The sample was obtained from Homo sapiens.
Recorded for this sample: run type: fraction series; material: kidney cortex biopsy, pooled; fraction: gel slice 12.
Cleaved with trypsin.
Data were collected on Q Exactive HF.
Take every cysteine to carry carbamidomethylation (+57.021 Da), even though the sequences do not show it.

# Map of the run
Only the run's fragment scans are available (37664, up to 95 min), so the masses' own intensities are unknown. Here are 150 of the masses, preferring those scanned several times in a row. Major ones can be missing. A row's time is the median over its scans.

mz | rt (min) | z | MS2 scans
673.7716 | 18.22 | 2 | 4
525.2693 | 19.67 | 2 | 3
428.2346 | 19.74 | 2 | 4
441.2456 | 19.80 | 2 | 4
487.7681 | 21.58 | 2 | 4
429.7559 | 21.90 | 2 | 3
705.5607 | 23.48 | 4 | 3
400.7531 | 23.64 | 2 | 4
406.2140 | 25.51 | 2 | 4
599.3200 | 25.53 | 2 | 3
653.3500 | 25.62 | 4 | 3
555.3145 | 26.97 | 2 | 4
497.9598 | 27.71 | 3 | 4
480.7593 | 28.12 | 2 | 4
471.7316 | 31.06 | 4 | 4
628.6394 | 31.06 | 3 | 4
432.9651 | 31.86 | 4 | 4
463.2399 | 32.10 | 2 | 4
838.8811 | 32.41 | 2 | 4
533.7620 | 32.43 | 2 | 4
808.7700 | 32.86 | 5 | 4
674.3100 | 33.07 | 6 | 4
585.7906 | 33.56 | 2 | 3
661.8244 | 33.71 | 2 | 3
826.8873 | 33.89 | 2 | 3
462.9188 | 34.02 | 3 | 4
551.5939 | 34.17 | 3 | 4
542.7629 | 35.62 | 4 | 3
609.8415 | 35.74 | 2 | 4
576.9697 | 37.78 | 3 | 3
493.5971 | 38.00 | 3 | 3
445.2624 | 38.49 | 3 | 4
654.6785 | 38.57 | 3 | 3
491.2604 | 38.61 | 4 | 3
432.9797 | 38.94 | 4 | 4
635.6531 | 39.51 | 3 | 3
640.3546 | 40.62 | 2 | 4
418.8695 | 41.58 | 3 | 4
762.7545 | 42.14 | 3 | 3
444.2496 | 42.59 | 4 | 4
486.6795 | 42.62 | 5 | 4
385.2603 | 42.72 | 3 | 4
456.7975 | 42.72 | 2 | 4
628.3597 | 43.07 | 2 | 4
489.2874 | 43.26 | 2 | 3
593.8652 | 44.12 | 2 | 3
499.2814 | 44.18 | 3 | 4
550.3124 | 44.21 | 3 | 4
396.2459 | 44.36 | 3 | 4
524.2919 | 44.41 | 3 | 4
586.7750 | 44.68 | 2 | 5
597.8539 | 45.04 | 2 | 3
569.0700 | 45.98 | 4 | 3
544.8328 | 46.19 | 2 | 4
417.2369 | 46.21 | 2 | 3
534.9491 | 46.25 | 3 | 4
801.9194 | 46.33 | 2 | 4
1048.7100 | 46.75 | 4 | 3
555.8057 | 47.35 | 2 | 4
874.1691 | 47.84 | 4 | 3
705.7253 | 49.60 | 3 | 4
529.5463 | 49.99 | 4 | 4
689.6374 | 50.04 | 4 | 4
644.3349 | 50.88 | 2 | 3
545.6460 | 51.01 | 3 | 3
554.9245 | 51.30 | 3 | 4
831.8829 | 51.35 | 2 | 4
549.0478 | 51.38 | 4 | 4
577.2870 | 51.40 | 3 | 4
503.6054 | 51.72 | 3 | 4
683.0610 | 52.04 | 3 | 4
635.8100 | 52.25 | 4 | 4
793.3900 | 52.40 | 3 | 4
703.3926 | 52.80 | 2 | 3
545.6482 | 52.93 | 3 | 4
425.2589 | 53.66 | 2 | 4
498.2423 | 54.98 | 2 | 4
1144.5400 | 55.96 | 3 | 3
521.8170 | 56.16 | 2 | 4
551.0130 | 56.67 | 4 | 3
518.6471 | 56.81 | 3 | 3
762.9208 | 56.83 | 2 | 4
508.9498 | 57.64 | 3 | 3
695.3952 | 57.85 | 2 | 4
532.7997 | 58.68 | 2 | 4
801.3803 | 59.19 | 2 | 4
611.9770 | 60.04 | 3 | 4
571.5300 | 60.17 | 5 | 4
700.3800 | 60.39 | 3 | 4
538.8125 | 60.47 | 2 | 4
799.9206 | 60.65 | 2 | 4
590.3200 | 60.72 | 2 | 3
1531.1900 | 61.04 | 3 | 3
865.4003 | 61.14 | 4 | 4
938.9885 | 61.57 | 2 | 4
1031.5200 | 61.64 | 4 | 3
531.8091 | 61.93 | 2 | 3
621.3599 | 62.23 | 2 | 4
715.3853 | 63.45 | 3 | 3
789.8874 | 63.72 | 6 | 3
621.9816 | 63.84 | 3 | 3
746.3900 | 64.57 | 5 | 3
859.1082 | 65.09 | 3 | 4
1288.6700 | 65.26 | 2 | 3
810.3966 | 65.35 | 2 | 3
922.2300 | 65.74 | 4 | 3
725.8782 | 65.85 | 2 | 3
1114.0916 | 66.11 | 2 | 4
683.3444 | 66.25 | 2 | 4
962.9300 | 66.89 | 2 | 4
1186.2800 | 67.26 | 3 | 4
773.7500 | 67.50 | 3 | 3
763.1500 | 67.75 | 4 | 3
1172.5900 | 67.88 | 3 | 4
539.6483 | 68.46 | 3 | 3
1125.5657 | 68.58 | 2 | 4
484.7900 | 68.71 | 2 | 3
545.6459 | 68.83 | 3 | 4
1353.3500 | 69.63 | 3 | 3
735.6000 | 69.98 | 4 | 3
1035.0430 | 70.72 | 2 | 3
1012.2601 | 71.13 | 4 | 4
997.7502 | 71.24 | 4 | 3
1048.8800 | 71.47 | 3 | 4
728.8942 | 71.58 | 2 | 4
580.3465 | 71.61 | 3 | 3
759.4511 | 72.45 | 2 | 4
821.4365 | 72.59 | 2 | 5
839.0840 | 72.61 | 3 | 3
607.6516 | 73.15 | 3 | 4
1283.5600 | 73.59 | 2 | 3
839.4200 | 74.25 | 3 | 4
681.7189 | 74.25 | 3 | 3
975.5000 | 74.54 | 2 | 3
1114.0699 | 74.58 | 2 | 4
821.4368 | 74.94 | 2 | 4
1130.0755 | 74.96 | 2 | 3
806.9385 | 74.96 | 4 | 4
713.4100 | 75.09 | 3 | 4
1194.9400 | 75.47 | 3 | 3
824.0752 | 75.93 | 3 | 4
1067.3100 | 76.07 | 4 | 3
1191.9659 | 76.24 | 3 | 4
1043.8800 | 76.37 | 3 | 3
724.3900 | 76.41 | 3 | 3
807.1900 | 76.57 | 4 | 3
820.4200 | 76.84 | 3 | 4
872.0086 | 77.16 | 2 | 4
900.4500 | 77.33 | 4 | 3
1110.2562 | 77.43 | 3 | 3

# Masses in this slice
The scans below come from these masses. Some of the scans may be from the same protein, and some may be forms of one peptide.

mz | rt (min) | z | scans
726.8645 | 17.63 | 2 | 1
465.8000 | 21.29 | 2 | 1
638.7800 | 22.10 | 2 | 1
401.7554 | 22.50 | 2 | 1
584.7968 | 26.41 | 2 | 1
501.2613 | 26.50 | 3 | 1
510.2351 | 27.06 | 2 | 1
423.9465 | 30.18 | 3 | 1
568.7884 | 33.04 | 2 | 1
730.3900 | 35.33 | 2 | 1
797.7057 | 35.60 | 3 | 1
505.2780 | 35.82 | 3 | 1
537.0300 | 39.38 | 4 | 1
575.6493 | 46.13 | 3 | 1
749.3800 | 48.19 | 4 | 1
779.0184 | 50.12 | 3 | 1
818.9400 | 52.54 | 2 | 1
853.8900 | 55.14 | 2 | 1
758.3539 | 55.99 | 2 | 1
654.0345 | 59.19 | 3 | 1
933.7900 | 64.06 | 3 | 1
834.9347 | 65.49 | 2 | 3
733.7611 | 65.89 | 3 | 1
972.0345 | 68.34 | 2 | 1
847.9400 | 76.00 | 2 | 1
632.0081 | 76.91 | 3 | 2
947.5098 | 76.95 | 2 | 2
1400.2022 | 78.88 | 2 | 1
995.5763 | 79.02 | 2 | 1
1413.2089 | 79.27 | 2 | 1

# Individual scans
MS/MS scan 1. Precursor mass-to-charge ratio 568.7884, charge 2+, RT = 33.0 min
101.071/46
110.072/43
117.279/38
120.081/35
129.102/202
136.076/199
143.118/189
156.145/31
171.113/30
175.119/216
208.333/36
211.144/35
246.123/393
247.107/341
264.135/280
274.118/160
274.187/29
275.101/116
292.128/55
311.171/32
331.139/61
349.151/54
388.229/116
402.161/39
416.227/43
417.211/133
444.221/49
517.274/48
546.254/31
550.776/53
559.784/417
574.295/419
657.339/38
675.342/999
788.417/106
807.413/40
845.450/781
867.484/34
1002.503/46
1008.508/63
Proposed sequence: QYGITGENVR - high
From: CDK5 regulatory subunit-associated protein 3 (CDK5RAP3, Q96JB5)
Annotation: y6 at 675.342, y8 at 845.450, y5 at 574.295, precursor-H2O++ at 559.784, a2 at 264.135, y1 at 175.119, Imm-Y at 136.076, internal GI-CO at 143.118, b2-H2O at 274.118, b2-NH3 at 275.101, y3 at 388.229, y7 at 788.417, y9 at 1008.508, b3-H2O at 331.139, b2 at 292.128, b3 at 349.151, b4-H2O at 444.221, y4 at 517.274, a1 at 101.071, internal TGEN at 402.161, y6-H2O at 657.339, b5-NH3 at 546.254, internal GI at 171.113, y2 at 274.187

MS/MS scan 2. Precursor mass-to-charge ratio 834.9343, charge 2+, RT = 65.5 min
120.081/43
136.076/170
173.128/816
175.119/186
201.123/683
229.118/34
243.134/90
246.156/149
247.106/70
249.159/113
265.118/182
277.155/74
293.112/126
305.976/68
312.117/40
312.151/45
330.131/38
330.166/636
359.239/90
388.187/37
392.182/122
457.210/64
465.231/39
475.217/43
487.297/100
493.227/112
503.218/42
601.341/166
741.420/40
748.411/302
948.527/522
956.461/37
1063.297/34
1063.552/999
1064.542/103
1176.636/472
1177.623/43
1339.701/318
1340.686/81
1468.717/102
Proposed sequence: SLEYLDLSFNQIAR - high
From: Lumican (LUM, P51884)
Annotation: y9 at 1063.552, a2 at 173.128, b2 at 201.123, b3 at 330.166, y8 at 948.527, y10 at 1176.636, y11 at 1339.701, y6 at 748.411, y1 at 175.119, internal EY-CO at 265.118, Imm-Y at 136.076, y5 at 601.341, y2 at 246.156, internal EY at 293.112, internal YLD at 392.182, internal YL-CO at 249.159, b4 at 493.227, y4 at 487.297, y3 at 359.239, internal LE at 243.134, internal YL at 277.155, b3-H2O at 312.151, b4-H2O at 475.217, Imm-F at 120.081, a4 at 465.231, internal LD at 229.118

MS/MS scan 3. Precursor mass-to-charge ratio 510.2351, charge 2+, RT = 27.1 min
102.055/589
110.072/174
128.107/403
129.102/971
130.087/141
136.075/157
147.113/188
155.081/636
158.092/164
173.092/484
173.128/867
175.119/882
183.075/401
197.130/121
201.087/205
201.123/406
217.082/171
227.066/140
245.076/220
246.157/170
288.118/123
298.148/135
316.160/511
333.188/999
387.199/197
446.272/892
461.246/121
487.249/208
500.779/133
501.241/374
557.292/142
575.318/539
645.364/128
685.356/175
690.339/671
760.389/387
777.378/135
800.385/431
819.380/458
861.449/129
Proposed sequence: EAEDELSAR - high
From: Lon protease homolog, mitochondrial (LONP1, P36776)
Annotation: y3 at 333.188, y4 at 446.272, y1 at 175.119, internal LS-CO at 173.128, y6 at 690.339, a1 at 102.055, y5 at 575.318, y3-NH3 at 316.160, a2 at 173.092, y7 at 819.380, internal LS at 201.123, b2-H2O at 183.075, internal ED at 245.076, b2 at 201.087, internal ED-CO at 217.082, y2 at 246.157, y1-NH3 at 158.092, internal ED-H2O at 227.066

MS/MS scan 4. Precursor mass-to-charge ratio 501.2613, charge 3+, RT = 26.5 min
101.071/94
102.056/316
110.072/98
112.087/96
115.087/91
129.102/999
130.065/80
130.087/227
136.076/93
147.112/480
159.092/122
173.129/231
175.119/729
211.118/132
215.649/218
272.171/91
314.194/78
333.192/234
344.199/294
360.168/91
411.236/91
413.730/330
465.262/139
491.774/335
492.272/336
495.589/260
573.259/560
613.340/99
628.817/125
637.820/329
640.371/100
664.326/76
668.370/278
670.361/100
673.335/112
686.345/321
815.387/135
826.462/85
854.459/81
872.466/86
Proposed sequence: ARESELEQEVRR - high
From: Rab11 family-interacting protein 3 (RAB11FIP3, O75154)
Annotation: y1 at 175.119, b5 at 573.259, y10++ at 637.820, b6 at 686.345, Imm-E at 102.056, y5++ at 344.199, precursor-NH3+++ at 495.589, y3++ at 215.649, y7++ at 465.262, b7 at 815.387, b2-NH3 at 211.118, y10-H2O++ at 628.817, y5-NH3 at 670.361, Imm-R-NH3 at 112.087, Imm-Q at 101.071, y2-NH3 at 314.194, b11++ at 664.326

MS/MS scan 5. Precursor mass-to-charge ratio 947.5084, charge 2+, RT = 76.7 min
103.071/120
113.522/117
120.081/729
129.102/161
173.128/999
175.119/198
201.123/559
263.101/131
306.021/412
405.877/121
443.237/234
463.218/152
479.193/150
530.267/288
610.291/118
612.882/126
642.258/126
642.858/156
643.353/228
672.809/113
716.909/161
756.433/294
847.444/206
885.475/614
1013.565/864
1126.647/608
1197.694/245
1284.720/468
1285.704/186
Proposed sequence: SIFDFSALKELLSGPNR - high
From: Phosphoglucomutase-1 (PGM1, P36871)
Annotation: a2 at 173.128, y9 at 1013.565, Imm-F at 120.081, y8 at 885.475, y10 at 1126.647, b2 at 201.123, y12 at 1284.720, y7 at 756.433, y5 at 530.267, y11 at 1197.694, y4 at 443.237, y6 at 643.353, y15++ at 847.444, y1 at 175.119, y12++ at 642.858, b4 at 463.218, internal FD at 263.101, b5 at 610.291

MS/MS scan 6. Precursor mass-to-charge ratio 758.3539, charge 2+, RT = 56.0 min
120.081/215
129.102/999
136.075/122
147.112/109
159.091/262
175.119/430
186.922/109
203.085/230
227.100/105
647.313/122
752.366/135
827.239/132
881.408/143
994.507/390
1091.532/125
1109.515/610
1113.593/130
Proposed sequence: M[Oxidation]MKDLEALMFDR - low; or MM[Oxidation]KDLEALMFDR - very low
The peaks do not settle the modification site.
From: Phosphoglucomutase-1 (PGM1, P36871)
Annotation (best match): y9 at 1109.515, y1 at 175.119, Imm-F at 120.081, y7 at 881.408, y6 at 752.366

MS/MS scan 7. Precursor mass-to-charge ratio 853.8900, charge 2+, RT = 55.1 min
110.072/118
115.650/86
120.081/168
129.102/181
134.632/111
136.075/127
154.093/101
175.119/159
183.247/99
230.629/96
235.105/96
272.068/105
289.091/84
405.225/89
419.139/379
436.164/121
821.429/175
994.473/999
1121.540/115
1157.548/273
Proposed sequence: QCFLYPGPGGSYGFR as its M+1 isotope - fairly high
From: Na(+)/H(+) exchange regulatory cofactor NHE-RF4 (NHERF4, Q86UT5)
Annotation: y10 at 994.473, b3-NH3 at 419.139, y11 at 1157.548, Imm-F at 120.081, y1 at 175.119, Imm-Y at 136.075, b3 at 436.164, b2-NH3 at 272.068

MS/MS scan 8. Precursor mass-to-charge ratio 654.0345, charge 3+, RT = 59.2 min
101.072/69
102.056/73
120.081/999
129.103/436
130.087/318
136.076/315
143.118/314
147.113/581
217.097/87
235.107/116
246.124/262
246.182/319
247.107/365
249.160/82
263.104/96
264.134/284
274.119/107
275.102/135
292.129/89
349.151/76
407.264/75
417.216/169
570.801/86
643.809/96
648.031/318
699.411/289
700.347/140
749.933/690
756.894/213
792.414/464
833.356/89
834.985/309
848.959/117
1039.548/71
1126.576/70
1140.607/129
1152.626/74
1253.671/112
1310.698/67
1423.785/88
Proposed sequence: QYGITGENVRGELLALVK - fairly high
From: CDK5 regulatory subunit-associated protein 3 (CDK5RAP3, Q96JB5)
Annotation: y14++ at 749.933, y1 at 147.113, b15-H2O++ at 792.414, y1-H2O at 129.103, y2 at 246.182, y1-NH3 at 130.087, precursor-H2O+++ at 648.031, Imm-Y at 136.076, y16++ at 834.985, y13++ at 699.411, a2 at 264.134, b14-H2O++ at 756.894, b13-H2O++ at 700.347, b2-NH3 at 275.102, b16-H2O++ at 848.959, b2-H2O at 274.119, b12-H2O++ at 643.809, b2 at 292.129, b3 at 349.151, Imm-E at 102.056, a1 at 101.072

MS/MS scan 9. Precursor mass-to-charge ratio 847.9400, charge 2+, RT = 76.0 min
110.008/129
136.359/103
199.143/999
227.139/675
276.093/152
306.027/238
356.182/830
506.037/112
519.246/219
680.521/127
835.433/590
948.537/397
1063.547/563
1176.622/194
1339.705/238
Proposed sequence: [Delta:H(2)C(2)]-SLEYLDLSFNQIAR - very low
From: Lumican (LUM, P51884), if the peptide is right
Annotation: a2 at 199.143, b3 at 356.182, b2 at 227.139, y7 at 835.433, y9 at 1063.547, y8 at 948.537, y11 at 1339.705, b4 at 519.246, y10 at 1176.622

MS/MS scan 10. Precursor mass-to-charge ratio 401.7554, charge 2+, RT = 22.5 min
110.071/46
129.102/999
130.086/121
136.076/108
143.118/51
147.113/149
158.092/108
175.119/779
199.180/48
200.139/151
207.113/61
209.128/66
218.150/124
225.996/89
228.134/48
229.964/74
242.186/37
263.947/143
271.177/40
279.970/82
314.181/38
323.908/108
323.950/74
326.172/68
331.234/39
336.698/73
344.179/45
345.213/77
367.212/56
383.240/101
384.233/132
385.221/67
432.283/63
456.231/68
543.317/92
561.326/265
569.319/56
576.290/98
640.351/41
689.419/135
Proposed sequence: LKETLAK - high
From: Protein FAM98A (FAM98A, Q8NCA5)
Annotation: y1-H2O at 129.102, y5 at 561.326, y2-H2O at 200.139, y1 at 147.113, y6 at 689.419, y2 at 218.150, y1-NH3 at 130.086, y5-H2O at 543.317, y6++ at 345.213, y6-NH3++ at 336.698, internal ETL-H2O at 326.172, y4 at 432.283, internal ETL at 344.179, y3 at 331.234, b2 at 242.186

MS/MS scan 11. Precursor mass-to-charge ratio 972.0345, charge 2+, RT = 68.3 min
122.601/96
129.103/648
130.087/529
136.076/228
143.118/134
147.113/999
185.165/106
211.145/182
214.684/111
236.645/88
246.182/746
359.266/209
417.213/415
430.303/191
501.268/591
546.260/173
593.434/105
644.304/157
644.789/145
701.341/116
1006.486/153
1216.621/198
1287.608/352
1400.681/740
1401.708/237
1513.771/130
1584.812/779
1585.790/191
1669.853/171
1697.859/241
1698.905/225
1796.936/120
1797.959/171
Proposed sequence: [Gln->pyro-Glu]-QYGITGENVRGELLALVK - fairly high
From: CDK5 regulatory subunit-associated protein 3 (CDK5RAP3, Q96JB5)
Annotation: y1 at 147.113, b15 at 1584.812, y2 at 246.182, b13 at 1400.681, y1-H2O at 129.103, y1-NH3 at 130.087, b12 at 1287.608, Imm-Y at 136.076, y3 at 359.266, y4 at 430.303, b5 at 546.260, b12++ at 644.304, b14 at 1513.771, b17 at 1796.936

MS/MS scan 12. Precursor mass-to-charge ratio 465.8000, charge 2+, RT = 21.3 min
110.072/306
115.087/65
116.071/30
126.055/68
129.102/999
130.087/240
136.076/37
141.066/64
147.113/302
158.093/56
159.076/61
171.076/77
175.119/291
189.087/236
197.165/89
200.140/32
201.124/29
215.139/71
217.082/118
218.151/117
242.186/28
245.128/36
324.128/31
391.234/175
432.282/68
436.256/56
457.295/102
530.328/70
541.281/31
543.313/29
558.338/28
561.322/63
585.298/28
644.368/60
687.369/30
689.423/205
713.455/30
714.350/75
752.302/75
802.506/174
Compared with scan 10, the neutral mass is about 128.09 Da heavier. Shared peaks include that scan's y1, y2, y4, y5 and y6.
Proposed sequence: KLKETLAK - fairly high
From: Protein FAM98A (FAM98A, Q8NCA5)
Annotation: y1-H2O at 129.102, y1 at 147.113, y1-NH3 at 130.087, y6 at 689.423, y7 at 802.506, y2 at 218.151, precursor-NH3++ at 457.295, y4 at 432.282, y5 at 561.322, y2-H2O at 200.140, b6 at 713.455, y5-H2O at 543.313, y2-NH3 at 201.124, b2 at 242.186

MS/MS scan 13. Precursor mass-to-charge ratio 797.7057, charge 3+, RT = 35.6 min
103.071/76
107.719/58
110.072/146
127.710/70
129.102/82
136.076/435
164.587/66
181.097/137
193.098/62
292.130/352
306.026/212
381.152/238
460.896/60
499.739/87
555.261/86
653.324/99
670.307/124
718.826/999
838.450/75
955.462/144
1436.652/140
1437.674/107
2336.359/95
Proposed sequence: YQVAIHQDPPDECGKTEFTR - fairly high
From: Isoform ATE1-2 of Arginyl-tRNA--protein transferase 1 (ATE1, O95260-2)
Annotation: y12++ at 718.826, Imm-Y at 136.076, b2 at 292.130, internal HQD at 381.152, Imm-H at 110.072, b8 at 955.462, y12 at 1436.652, y11++ at 670.307, y5 at 653.324, y8++ at 499.739, y9-H2O++ at 555.261, y7 at 838.450

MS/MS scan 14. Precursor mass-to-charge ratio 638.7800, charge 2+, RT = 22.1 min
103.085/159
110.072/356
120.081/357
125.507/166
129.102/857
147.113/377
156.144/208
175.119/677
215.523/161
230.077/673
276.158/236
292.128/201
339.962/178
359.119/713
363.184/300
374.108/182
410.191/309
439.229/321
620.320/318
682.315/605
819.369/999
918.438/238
Proposed sequence: NDEVHQDTYR - high
From: TBC1 domain family member 22A (TBC1D22A, Q8WUA7)
Annotation: y6 at 819.369, b3 at 359.119, y1 at 175.119, b2 at 230.077, y5 at 682.315, Imm-H at 110.072, y3 at 439.229, y6++ at 410.191, y7 at 918.438

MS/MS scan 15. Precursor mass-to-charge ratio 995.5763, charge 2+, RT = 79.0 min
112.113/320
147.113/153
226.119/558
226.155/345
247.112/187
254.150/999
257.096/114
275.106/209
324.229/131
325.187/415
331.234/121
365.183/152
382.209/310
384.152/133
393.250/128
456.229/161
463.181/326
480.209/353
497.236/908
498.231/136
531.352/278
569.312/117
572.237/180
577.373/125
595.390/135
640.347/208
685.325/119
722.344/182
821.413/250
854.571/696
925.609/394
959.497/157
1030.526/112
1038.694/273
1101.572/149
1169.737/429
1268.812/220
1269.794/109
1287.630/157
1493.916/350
Proposed sequence: [Delta:H(2)C(2)]-INQDPQVMLAPLISIALK - medium
From: Phosphoglucomutase-1 (PGM1, P36871), if the peptide is right
Annotation: b2 at 254.150, b4 at 497.236, y8 at 854.571, internal PQ at 226.119, y11 at 1169.737, internal PQV at 325.187, y9 at 925.609, b4-NH3 at 480.209, y14 at 1493.916, a2 at 226.155, a1 at 112.113, b3 at 382.209, y5 at 531.352, y10 at 1038.694, b7 at 821.413, y12 at 1268.812, internal PQVMLA at 640.347, b6 at 722.344, internal PQVM at 456.229, y1 at 147.113, b3-NH3 at 365.183, internal PLI at 324.229, y3 at 331.234, internal PQVML at 569.312

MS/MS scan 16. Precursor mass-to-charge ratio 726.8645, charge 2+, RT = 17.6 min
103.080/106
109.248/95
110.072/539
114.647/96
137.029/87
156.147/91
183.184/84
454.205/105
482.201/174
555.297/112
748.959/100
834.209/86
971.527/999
Proposed sequence: SQEHPASQTSKPR - low
From: GATOR1 complex protein NPRL3 (NPRL3, Q12980), if the peptide is right
Annotation: y9 at 971.527, Imm-H at 110.072, b4 at 482.201, a4 at 454.205

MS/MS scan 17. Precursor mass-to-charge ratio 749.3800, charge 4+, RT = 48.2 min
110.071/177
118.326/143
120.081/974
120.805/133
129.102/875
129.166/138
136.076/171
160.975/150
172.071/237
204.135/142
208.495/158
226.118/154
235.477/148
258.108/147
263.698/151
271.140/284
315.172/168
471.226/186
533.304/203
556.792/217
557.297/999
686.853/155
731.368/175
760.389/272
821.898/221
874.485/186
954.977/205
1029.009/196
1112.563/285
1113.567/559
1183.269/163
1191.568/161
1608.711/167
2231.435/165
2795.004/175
Proposed sequence: none found

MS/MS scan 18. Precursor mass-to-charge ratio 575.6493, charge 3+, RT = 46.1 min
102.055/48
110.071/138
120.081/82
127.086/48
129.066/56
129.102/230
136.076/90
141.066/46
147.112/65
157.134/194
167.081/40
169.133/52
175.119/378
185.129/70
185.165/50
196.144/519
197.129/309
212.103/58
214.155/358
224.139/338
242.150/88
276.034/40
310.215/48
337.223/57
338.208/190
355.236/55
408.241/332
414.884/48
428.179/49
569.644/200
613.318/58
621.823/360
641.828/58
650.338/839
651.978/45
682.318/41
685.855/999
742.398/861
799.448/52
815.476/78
Proposed sequence: QLLAGPNTDLEELRR - fairly high
From: TBC1 domain family member 22A (TBC1D22A, Q8WUA7)
Annotation: y12++ at 685.855, y13++ at 742.398, y11++ at 650.338, y1 at 175.119, y10++ at 621.823, a2 at 214.155, b2-H2O at 224.139, y6++ at 408.241, precursor-H2O+++ at 569.644, internal LA-CO at 157.134, b3-NH3 at 338.208, b2 at 242.150, y6 at 815.476, internal LA at 185.129, y10-NH3++ at 613.318, internal PN at 212.103, y11-NH3++ at 641.828, b3-H2O at 337.223, internal AG at 129.066, b3 at 355.236, internal PNTD at 428.179, Imm-E at 102.055

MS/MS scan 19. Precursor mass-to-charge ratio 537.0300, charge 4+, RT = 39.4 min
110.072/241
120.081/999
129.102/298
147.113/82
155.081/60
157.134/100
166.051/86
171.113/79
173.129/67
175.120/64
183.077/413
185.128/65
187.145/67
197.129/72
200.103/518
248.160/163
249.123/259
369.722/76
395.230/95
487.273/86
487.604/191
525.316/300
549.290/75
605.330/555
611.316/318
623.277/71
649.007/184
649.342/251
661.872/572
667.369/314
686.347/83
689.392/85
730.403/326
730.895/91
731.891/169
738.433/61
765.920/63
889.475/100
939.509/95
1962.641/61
Proposed sequence: AQLGEDAHLCPTLGPGVRPR as its M+1 isotope - high
From: Na(+)/H(+) exchange regulatory cofactor NHE-RF4 (NHERF4, Q86UT5)
Annotation: y12++ at 661.872, y11++ at 605.330, b2 at 200.103, b2-NH3 at 183.077, y13++ at 730.403, y17+++ at 611.316, y10++ at 525.316, y18+++ iso1 at 649.342, Imm-H at 110.072, y13+++ iso1 at 487.604, y18+++ at 649.007, y13+++ at 487.273, internal LG at 171.113, y7++ at 369.722, y15+++ at 549.290, y1 at 175.120, y14++ at 765.920, y7 at 738.433, internal GP at 155.081

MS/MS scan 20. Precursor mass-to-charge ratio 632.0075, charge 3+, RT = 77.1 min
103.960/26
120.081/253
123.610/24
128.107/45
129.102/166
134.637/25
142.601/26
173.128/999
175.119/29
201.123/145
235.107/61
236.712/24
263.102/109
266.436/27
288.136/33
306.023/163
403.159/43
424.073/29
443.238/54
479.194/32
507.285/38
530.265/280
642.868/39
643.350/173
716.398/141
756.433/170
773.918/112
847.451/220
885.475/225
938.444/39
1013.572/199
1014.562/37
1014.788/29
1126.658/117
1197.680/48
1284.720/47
The same neutral mass as scan 5, at another charge and at about the same time. The peaks in common include that scan's y7, y8, y9, y10, y11, y12, y12++ and y15++.
Proposed sequence: SIFDFSALKELLSGPNR - high
From: Phosphoglucomutase-1 (PGM1, P36871)
Annotation: a2 at 173.128, y5 at 530.265, Imm-F at 120.081, y8 at 885.475, y15++ at 847.451, y9 at 1013.572, y6 at 643.350, y7 at 756.433, b2 at 201.123, y13++ at 716.398, y10 at 1126.658, y14++ at 773.918, internal FD at 263.102, internal FS at 235.107, y4 at 443.238, y11 at 1197.680, y12 at 1284.720, y12++ at 642.868, y9++ at 507.285, y1 at 175.119

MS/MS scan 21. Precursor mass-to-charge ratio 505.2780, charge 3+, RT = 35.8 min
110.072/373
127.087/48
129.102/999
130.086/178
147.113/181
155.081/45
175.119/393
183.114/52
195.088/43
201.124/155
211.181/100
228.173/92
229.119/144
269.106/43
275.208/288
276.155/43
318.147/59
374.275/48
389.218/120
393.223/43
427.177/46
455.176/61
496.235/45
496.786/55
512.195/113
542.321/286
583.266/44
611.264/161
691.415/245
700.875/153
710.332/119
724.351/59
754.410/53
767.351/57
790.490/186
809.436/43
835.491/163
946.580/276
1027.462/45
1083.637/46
Proposed sequence: IDAMHGVVGPYVKK - high
From: Phosphoglucomutase-1 (PGM1, P36871)
Annotation: y1-H2O at 129.102, Imm-H at 110.072, y2 at 275.208, y10++ at 542.321, y9 at 946.580, y6 at 691.415, y7 at 790.490, y1 at 147.113, y1-NH3 at 130.086, a2 at 201.124, y13++ at 700.875, b2 at 229.119, internal VK at 228.173, b7 at 724.351, internal GPY at 318.147, y3 at 374.275, internal GP-CO at 127.087, y10 at 1083.637, internal GP at 155.081, internal HG at 195.088, internal HGVV at 393.223, internal MH at 269.106

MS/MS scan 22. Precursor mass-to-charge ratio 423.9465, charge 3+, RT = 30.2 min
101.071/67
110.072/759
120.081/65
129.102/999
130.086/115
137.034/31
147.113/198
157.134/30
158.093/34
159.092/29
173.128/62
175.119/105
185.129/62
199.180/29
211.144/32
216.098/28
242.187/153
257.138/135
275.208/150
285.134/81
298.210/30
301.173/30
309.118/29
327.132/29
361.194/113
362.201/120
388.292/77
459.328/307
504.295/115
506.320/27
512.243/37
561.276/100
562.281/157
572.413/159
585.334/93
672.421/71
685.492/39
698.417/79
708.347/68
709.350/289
Proposed sequence: LKQSQLLALKK - high
From: CDK5 regulatory subunit-associated protein 3 (CDK5RAP3, Q96JB5)
Annotation: y1-H2O at 129.102, y4 at 459.328, y1 at 147.113, y5 at 572.413, b2 at 242.187, y2 at 275.208, y1-NH3 at 130.086, b5 at 585.334, b6 at 698.417, y3 at 388.292, Imm-Q at 101.071, y6 at 685.492, internal LLA at 298.210

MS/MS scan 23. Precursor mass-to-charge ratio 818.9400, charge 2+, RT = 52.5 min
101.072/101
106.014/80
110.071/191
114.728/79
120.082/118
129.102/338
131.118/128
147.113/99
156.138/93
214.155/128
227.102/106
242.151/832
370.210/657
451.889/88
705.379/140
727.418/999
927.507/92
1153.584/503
Proposed sequence: LQQLPEAEPPLCLK as its M+1 isotope - fairly high
From: Na(+)/H(+) exchange regulatory cofactor NHE-RF4 (NHERF4, Q86UT5)
Annotation: y6 at 727.418, b2 at 242.151, b3 at 370.210, y10 at 1153.584, y1-H2O at 129.102, a2 at 214.155, internal PE at 227.102, Imm-Q at 101.072, y1 at 147.113, y8 at 927.507

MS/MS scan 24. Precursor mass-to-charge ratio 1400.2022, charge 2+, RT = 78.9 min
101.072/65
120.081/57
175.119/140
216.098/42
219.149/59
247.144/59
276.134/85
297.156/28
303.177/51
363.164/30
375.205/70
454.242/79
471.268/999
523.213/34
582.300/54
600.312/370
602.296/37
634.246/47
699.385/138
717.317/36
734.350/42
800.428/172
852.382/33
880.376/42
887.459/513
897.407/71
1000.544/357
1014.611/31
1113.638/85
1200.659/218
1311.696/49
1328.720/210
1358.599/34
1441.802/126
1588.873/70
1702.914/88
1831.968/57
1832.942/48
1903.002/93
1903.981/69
Proposed sequence: VFQSSANYAENFIQSIISTVEPAQR - high
From: Phosphoglucomutase-1 (PGM1, P36871)
Annotation: y4 at 471.268, y8 at 887.459, y5 at 600.312, y9 at 1000.544, y11 at 1200.659, y12 at 1328.720, y7 at 800.428, y1 at 175.119, y6 at 699.385, y13 at 1441.802, y17 at 1903.002, y15 at 1702.914, internal FQ at 276.134, y10 at 1113.638, y4-NH3 at 454.242, b8 at 897.407, y14 at 1588.873, b3 at 375.205, Imm-Q at 101.072, b2 at 247.144, a2 at 219.149, Imm-F at 120.081, y16 at 1831.968, y5-H2O at 582.300, y2 at 303.177, y12-NH3 at 1311.696, b7 at 734.350, internal QS at 216.098, b8-NH3 at 880.376, b6-H2O at 602.296, b7-NH3 at 717.317, b12 at 1358.599, internal FQS at 363.164, internal PAQ at 297.156

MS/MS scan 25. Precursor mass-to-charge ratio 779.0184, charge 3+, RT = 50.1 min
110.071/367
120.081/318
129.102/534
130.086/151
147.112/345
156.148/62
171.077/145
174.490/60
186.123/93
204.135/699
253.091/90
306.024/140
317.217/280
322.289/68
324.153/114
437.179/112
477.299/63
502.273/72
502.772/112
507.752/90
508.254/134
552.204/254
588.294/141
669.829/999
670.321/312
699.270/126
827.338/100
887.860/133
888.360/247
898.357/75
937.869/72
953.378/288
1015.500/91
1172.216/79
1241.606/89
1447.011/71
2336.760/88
Proposed sequence: [Delta:H(2)C(2)]-SGEHDFGAAFDGDGDRNMILGK - fairly high
From: Phosphoglucomutase-1 (PGM1, P36871)
Annotation: y2 at 204.135, y1-H2O at 129.102, Imm-H at 110.071, y1 at 147.112, Imm-F at 120.081, b18++ at 953.378, y3 at 317.217, b5 at 552.204, b17++ iso1 at 888.360, y1-NH3 at 130.086, b2 at 171.077, y11++ at 588.294, b17++ at 887.860, b6 at 699.270, b4 at 437.179, b8 at 827.338, y2-H2O at 186.123, b9 at 898.357, y9++ at 502.273

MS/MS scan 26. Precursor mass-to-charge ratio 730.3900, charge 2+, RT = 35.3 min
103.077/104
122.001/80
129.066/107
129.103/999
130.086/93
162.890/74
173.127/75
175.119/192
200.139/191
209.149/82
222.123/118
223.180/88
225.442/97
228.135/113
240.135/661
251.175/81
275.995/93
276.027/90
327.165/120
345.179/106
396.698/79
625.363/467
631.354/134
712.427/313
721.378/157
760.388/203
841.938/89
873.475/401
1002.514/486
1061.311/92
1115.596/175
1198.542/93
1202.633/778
Proposed sequence: EKSIEIENLQTR - high
From: Rab11 family-interacting protein 3 (RAB11FIP3, O75154)
Annotation: y10 at 1202.633, b2-H2O at 240.135, y8 at 1002.514, y7 at 873.475, y6 at 760.388, y1 at 175.119, internal NL-CO at 200.139, y9 at 1115.596, precursor-H2O++ at 721.378, y5 at 631.354, b3-H2O at 327.165, internal NL at 228.135, b3 at 345.179

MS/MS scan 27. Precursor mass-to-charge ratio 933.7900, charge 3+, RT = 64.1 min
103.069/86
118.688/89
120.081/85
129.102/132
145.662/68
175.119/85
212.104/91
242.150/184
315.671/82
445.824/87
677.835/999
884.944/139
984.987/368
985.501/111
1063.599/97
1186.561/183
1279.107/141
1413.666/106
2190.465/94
Proposed sequence: IQGQGSCVSLTVVDPEADRFFSMVR as its M+1 isotope - fairly high
From: Na(+)/H(+) exchange regulatory cofactor NHE-RF4 (NHERF4, Q86UT5)
Annotation: y11++ at 677.835, y17++ at 984.987, b2 at 242.150, y21++ at 1186.561, y23++ at 1279.107, y15++ at 884.944, Imm-F at 120.081, y1 at 175.119

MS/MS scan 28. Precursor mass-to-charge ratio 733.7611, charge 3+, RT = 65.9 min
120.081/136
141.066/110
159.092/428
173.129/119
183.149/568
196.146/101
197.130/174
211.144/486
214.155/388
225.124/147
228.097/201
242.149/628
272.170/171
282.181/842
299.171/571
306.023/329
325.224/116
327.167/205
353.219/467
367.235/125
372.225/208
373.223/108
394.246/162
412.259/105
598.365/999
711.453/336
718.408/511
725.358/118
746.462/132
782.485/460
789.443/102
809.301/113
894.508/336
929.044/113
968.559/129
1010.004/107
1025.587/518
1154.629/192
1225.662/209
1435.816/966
Proposed sequence: QLGLPLAAPLAEGWALPTKPR - high
From: Na(+)/H(+) exchange regulatory cofactor NHE-RF4 (NHERF4, Q86UT5)
Annotation: y5 at 598.365, y13 at 1435.816, internal PLA at 282.181, b2 at 242.149, b3 at 299.171, internal LP-CO at 183.149, y9 at 1025.587, y13++ at 718.408, internal LP at 211.144, internal PLAA at 353.219, y7 at 782.485, Imm-W at 159.092, a2 at 214.155, y6 at 711.453, y17++ at 894.508, y11 at 1225.662, y10 at 1154.629, y2 at 272.170, b4-H2O at 394.246, b2-NH3 at 225.124, b8-H2O at 746.462, y8 at 968.559, b4 at 412.259, y15++ at 789.443

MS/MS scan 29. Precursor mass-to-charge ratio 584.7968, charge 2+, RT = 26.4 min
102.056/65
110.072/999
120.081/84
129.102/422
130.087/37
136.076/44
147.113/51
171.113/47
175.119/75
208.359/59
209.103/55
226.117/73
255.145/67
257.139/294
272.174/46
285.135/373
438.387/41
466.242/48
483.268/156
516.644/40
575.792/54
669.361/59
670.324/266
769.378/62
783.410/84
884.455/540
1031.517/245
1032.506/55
Proposed sequence: HFTNSVPNPR - high
From: Charged multivesicular body protein 7 (CHMP7, Q8WUX9)
Annotation: Imm-H at 110.072, y8 at 884.455, b2 at 285.135, a2 at 257.139, y9 at 1031.517, y4 at 483.268, y7 at 783.410, Imm-F at 120.081, y1 at 175.119, y2-NH3 at 255.145, y6 at 669.361, precursor-H2O++ at 575.792, y4-NH3 at 466.242, y2 at 272.174

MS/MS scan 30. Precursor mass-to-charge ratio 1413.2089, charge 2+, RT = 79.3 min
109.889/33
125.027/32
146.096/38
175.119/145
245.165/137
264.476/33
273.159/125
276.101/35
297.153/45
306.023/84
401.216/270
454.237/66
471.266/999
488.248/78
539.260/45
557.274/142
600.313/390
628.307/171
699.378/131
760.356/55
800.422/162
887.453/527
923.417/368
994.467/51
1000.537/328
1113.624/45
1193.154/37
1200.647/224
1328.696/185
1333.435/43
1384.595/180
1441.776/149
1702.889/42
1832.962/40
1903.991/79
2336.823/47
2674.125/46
Against scan 24, this peptide measures about 26.01 Da heavier. Recurring here: scan 24's y7, y8, y9, y10, y11, y12, y13 and y15. Shifted by that mass: that scan's b2 to 273.159, b3 to 401.216, b7 to 760.356, b8 to 923.417, b12 to 1384.595.
Proposed sequence: [Delta:H(2)C(2)]-VFQSSANYAENFIQSIISTVEPAQR - fairly high
From: Phosphoglucomutase-1 (PGM1, P36871)
Annotation: y4 at 471.266, y8 at 887.453, y5 at 600.313, b8 at 923.417, y9 at 1000.537, b3 at 401.216, y11 at 1200.647, y12 at 1328.696, b12 at 1384.595, b6-H2O at 628.307, y7 at 800.422, y13 at 1441.776, y1 at 175.119, b5-H2O at 557.274, a2 at 245.165, y6 at 699.378, b2 at 273.159, b4 at 488.248, y4-NH3 at 454.237, b7 at 760.356, b9 at 994.467, internal PAQ at 297.153, y10 at 1113.624, y15 at 1702.889

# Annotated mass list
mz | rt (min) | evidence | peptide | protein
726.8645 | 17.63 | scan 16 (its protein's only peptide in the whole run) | SQEHPASQTSKPR (uncertain) | NPRL3, if the peptide is right (rests on one peptide)
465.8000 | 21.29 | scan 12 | KLKETLAK | FAM98A
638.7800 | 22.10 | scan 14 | NDEVHQDTYR | TBC1D22A
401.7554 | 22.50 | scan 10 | LKETLAK | FAM98A
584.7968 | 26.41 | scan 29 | HFTNSVPNPR | CHMP7
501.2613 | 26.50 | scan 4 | ARESELEQEVRR | RAB11FIP3
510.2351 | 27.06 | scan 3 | EAEDELSAR | LONP1
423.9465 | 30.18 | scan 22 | LKQSQLLALKK | CDK5RAP3
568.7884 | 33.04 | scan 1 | QYGITGENVR | CDK5RAP3
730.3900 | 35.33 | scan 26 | EKSIEIENLQTR | RAB11FIP3
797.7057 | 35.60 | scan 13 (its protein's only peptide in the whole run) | YQVAIHQDPPDECGKTEFTR | ATE1 (rests on one peptide)
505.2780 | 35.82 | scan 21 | IDAMHGVVGPYVKK | PGM1
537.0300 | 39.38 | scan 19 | AQLGEDAHLCPTLGPGVRPR as its M+1 isotope | NHERF4
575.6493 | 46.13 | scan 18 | QLLAGPNTDLEELRR | TBC1D22A
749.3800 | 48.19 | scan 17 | no label | -
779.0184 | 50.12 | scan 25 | [Delta:H(2)C(2)]-SGEHDFGAAFDGDGDRNMILGK | PGM1
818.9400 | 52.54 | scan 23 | LQQLPEAEPPLCLK as its M+1 isotope | NHERF4
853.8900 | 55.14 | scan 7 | QCFLYPGPGGSYGFR as its M+1 isotope | NHERF4
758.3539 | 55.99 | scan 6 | M[Oxidation]MKDLEALMFDR (site uncertain) | PGM1
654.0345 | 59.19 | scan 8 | QYGITGENVRGELLALVK | CDK5RAP3
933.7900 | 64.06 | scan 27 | IQGQGSCVSLTVVDPEADRFFSMVR as its M+1 isotope | NHERF4
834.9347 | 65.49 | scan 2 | SLEYLDLSFNQIAR | LUM
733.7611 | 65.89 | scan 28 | QLGLPLAAPLAEGWALPTKPR | NHERF4
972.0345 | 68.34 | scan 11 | [Gln->pyro-Glu]-QYGITGENVRGELLALVK | CDK5RAP3
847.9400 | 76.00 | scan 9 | [Delta:H(2)C(2)]-SLEYLDLSFNQIAR (only a guess) | LUM, if the peptide is right
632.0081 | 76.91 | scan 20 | SIFDFSALKELLSGPNR | PGM1
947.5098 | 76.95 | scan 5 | SIFDFSALKELLSGPNR | PGM1
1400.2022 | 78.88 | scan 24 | VFQSSANYAENFIQSIISTVEPAQR | PGM1
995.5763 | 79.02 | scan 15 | [Delta:H(2)C(2)]-INQDPQVMLAPLISIALK (uncertain) | PGM1, if the peptide is right
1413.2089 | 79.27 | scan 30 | [Delta:H(2)C(2)]-VFQSSANYAENFIQSIISTVEPAQR | PGM1

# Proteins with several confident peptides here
- Scans 1, 8, 11 and 22: 3 peptides of CDK5 regulatory subunit-associated protein 3 (CDK5RAP3, Q96JB5). These scans cover residues 167-184 and 441-451 of its 506 residues.
- Scans 4 and 26: 2 peptides of Rab11 family-interacting protein 3 (RAB11FIP3, O75154). These scans cover residues 536-547 and 658-669 of its 756 residues.
- Scans 5, 6, 20, 21, 24, 25 and 30: 5 peptides of Phosphoglucomutase-1 (PGM1, P36871). These scans cover residues 28-52, 201-217, 222-235, 278-299 and 441-452 of its 562 residues. Scan 15 may belong here too.
- Scans 7, 19, 23, 27 and 28: 5 peptides of Na(+)/H(+) exchange regulatory cofactor NHE-RF4 (NHERF4, Q86UT5). These scans cover residues 203-222, 308-328, 397-421, 467-481 and 530-543 of its 571 residues.
- Scans 10 and 12: 2 peptides of Protein FAM98A (FAM98A, Q8NCA5). These scans cover residues 174-181 of its 518 residues.
- Scans 14 and 18: 2 peptides of TBC1 domain family member 22A (TBC1D22A, Q8WUA7). These scans cover residues 203-217 and 269-278 of its 517 residues.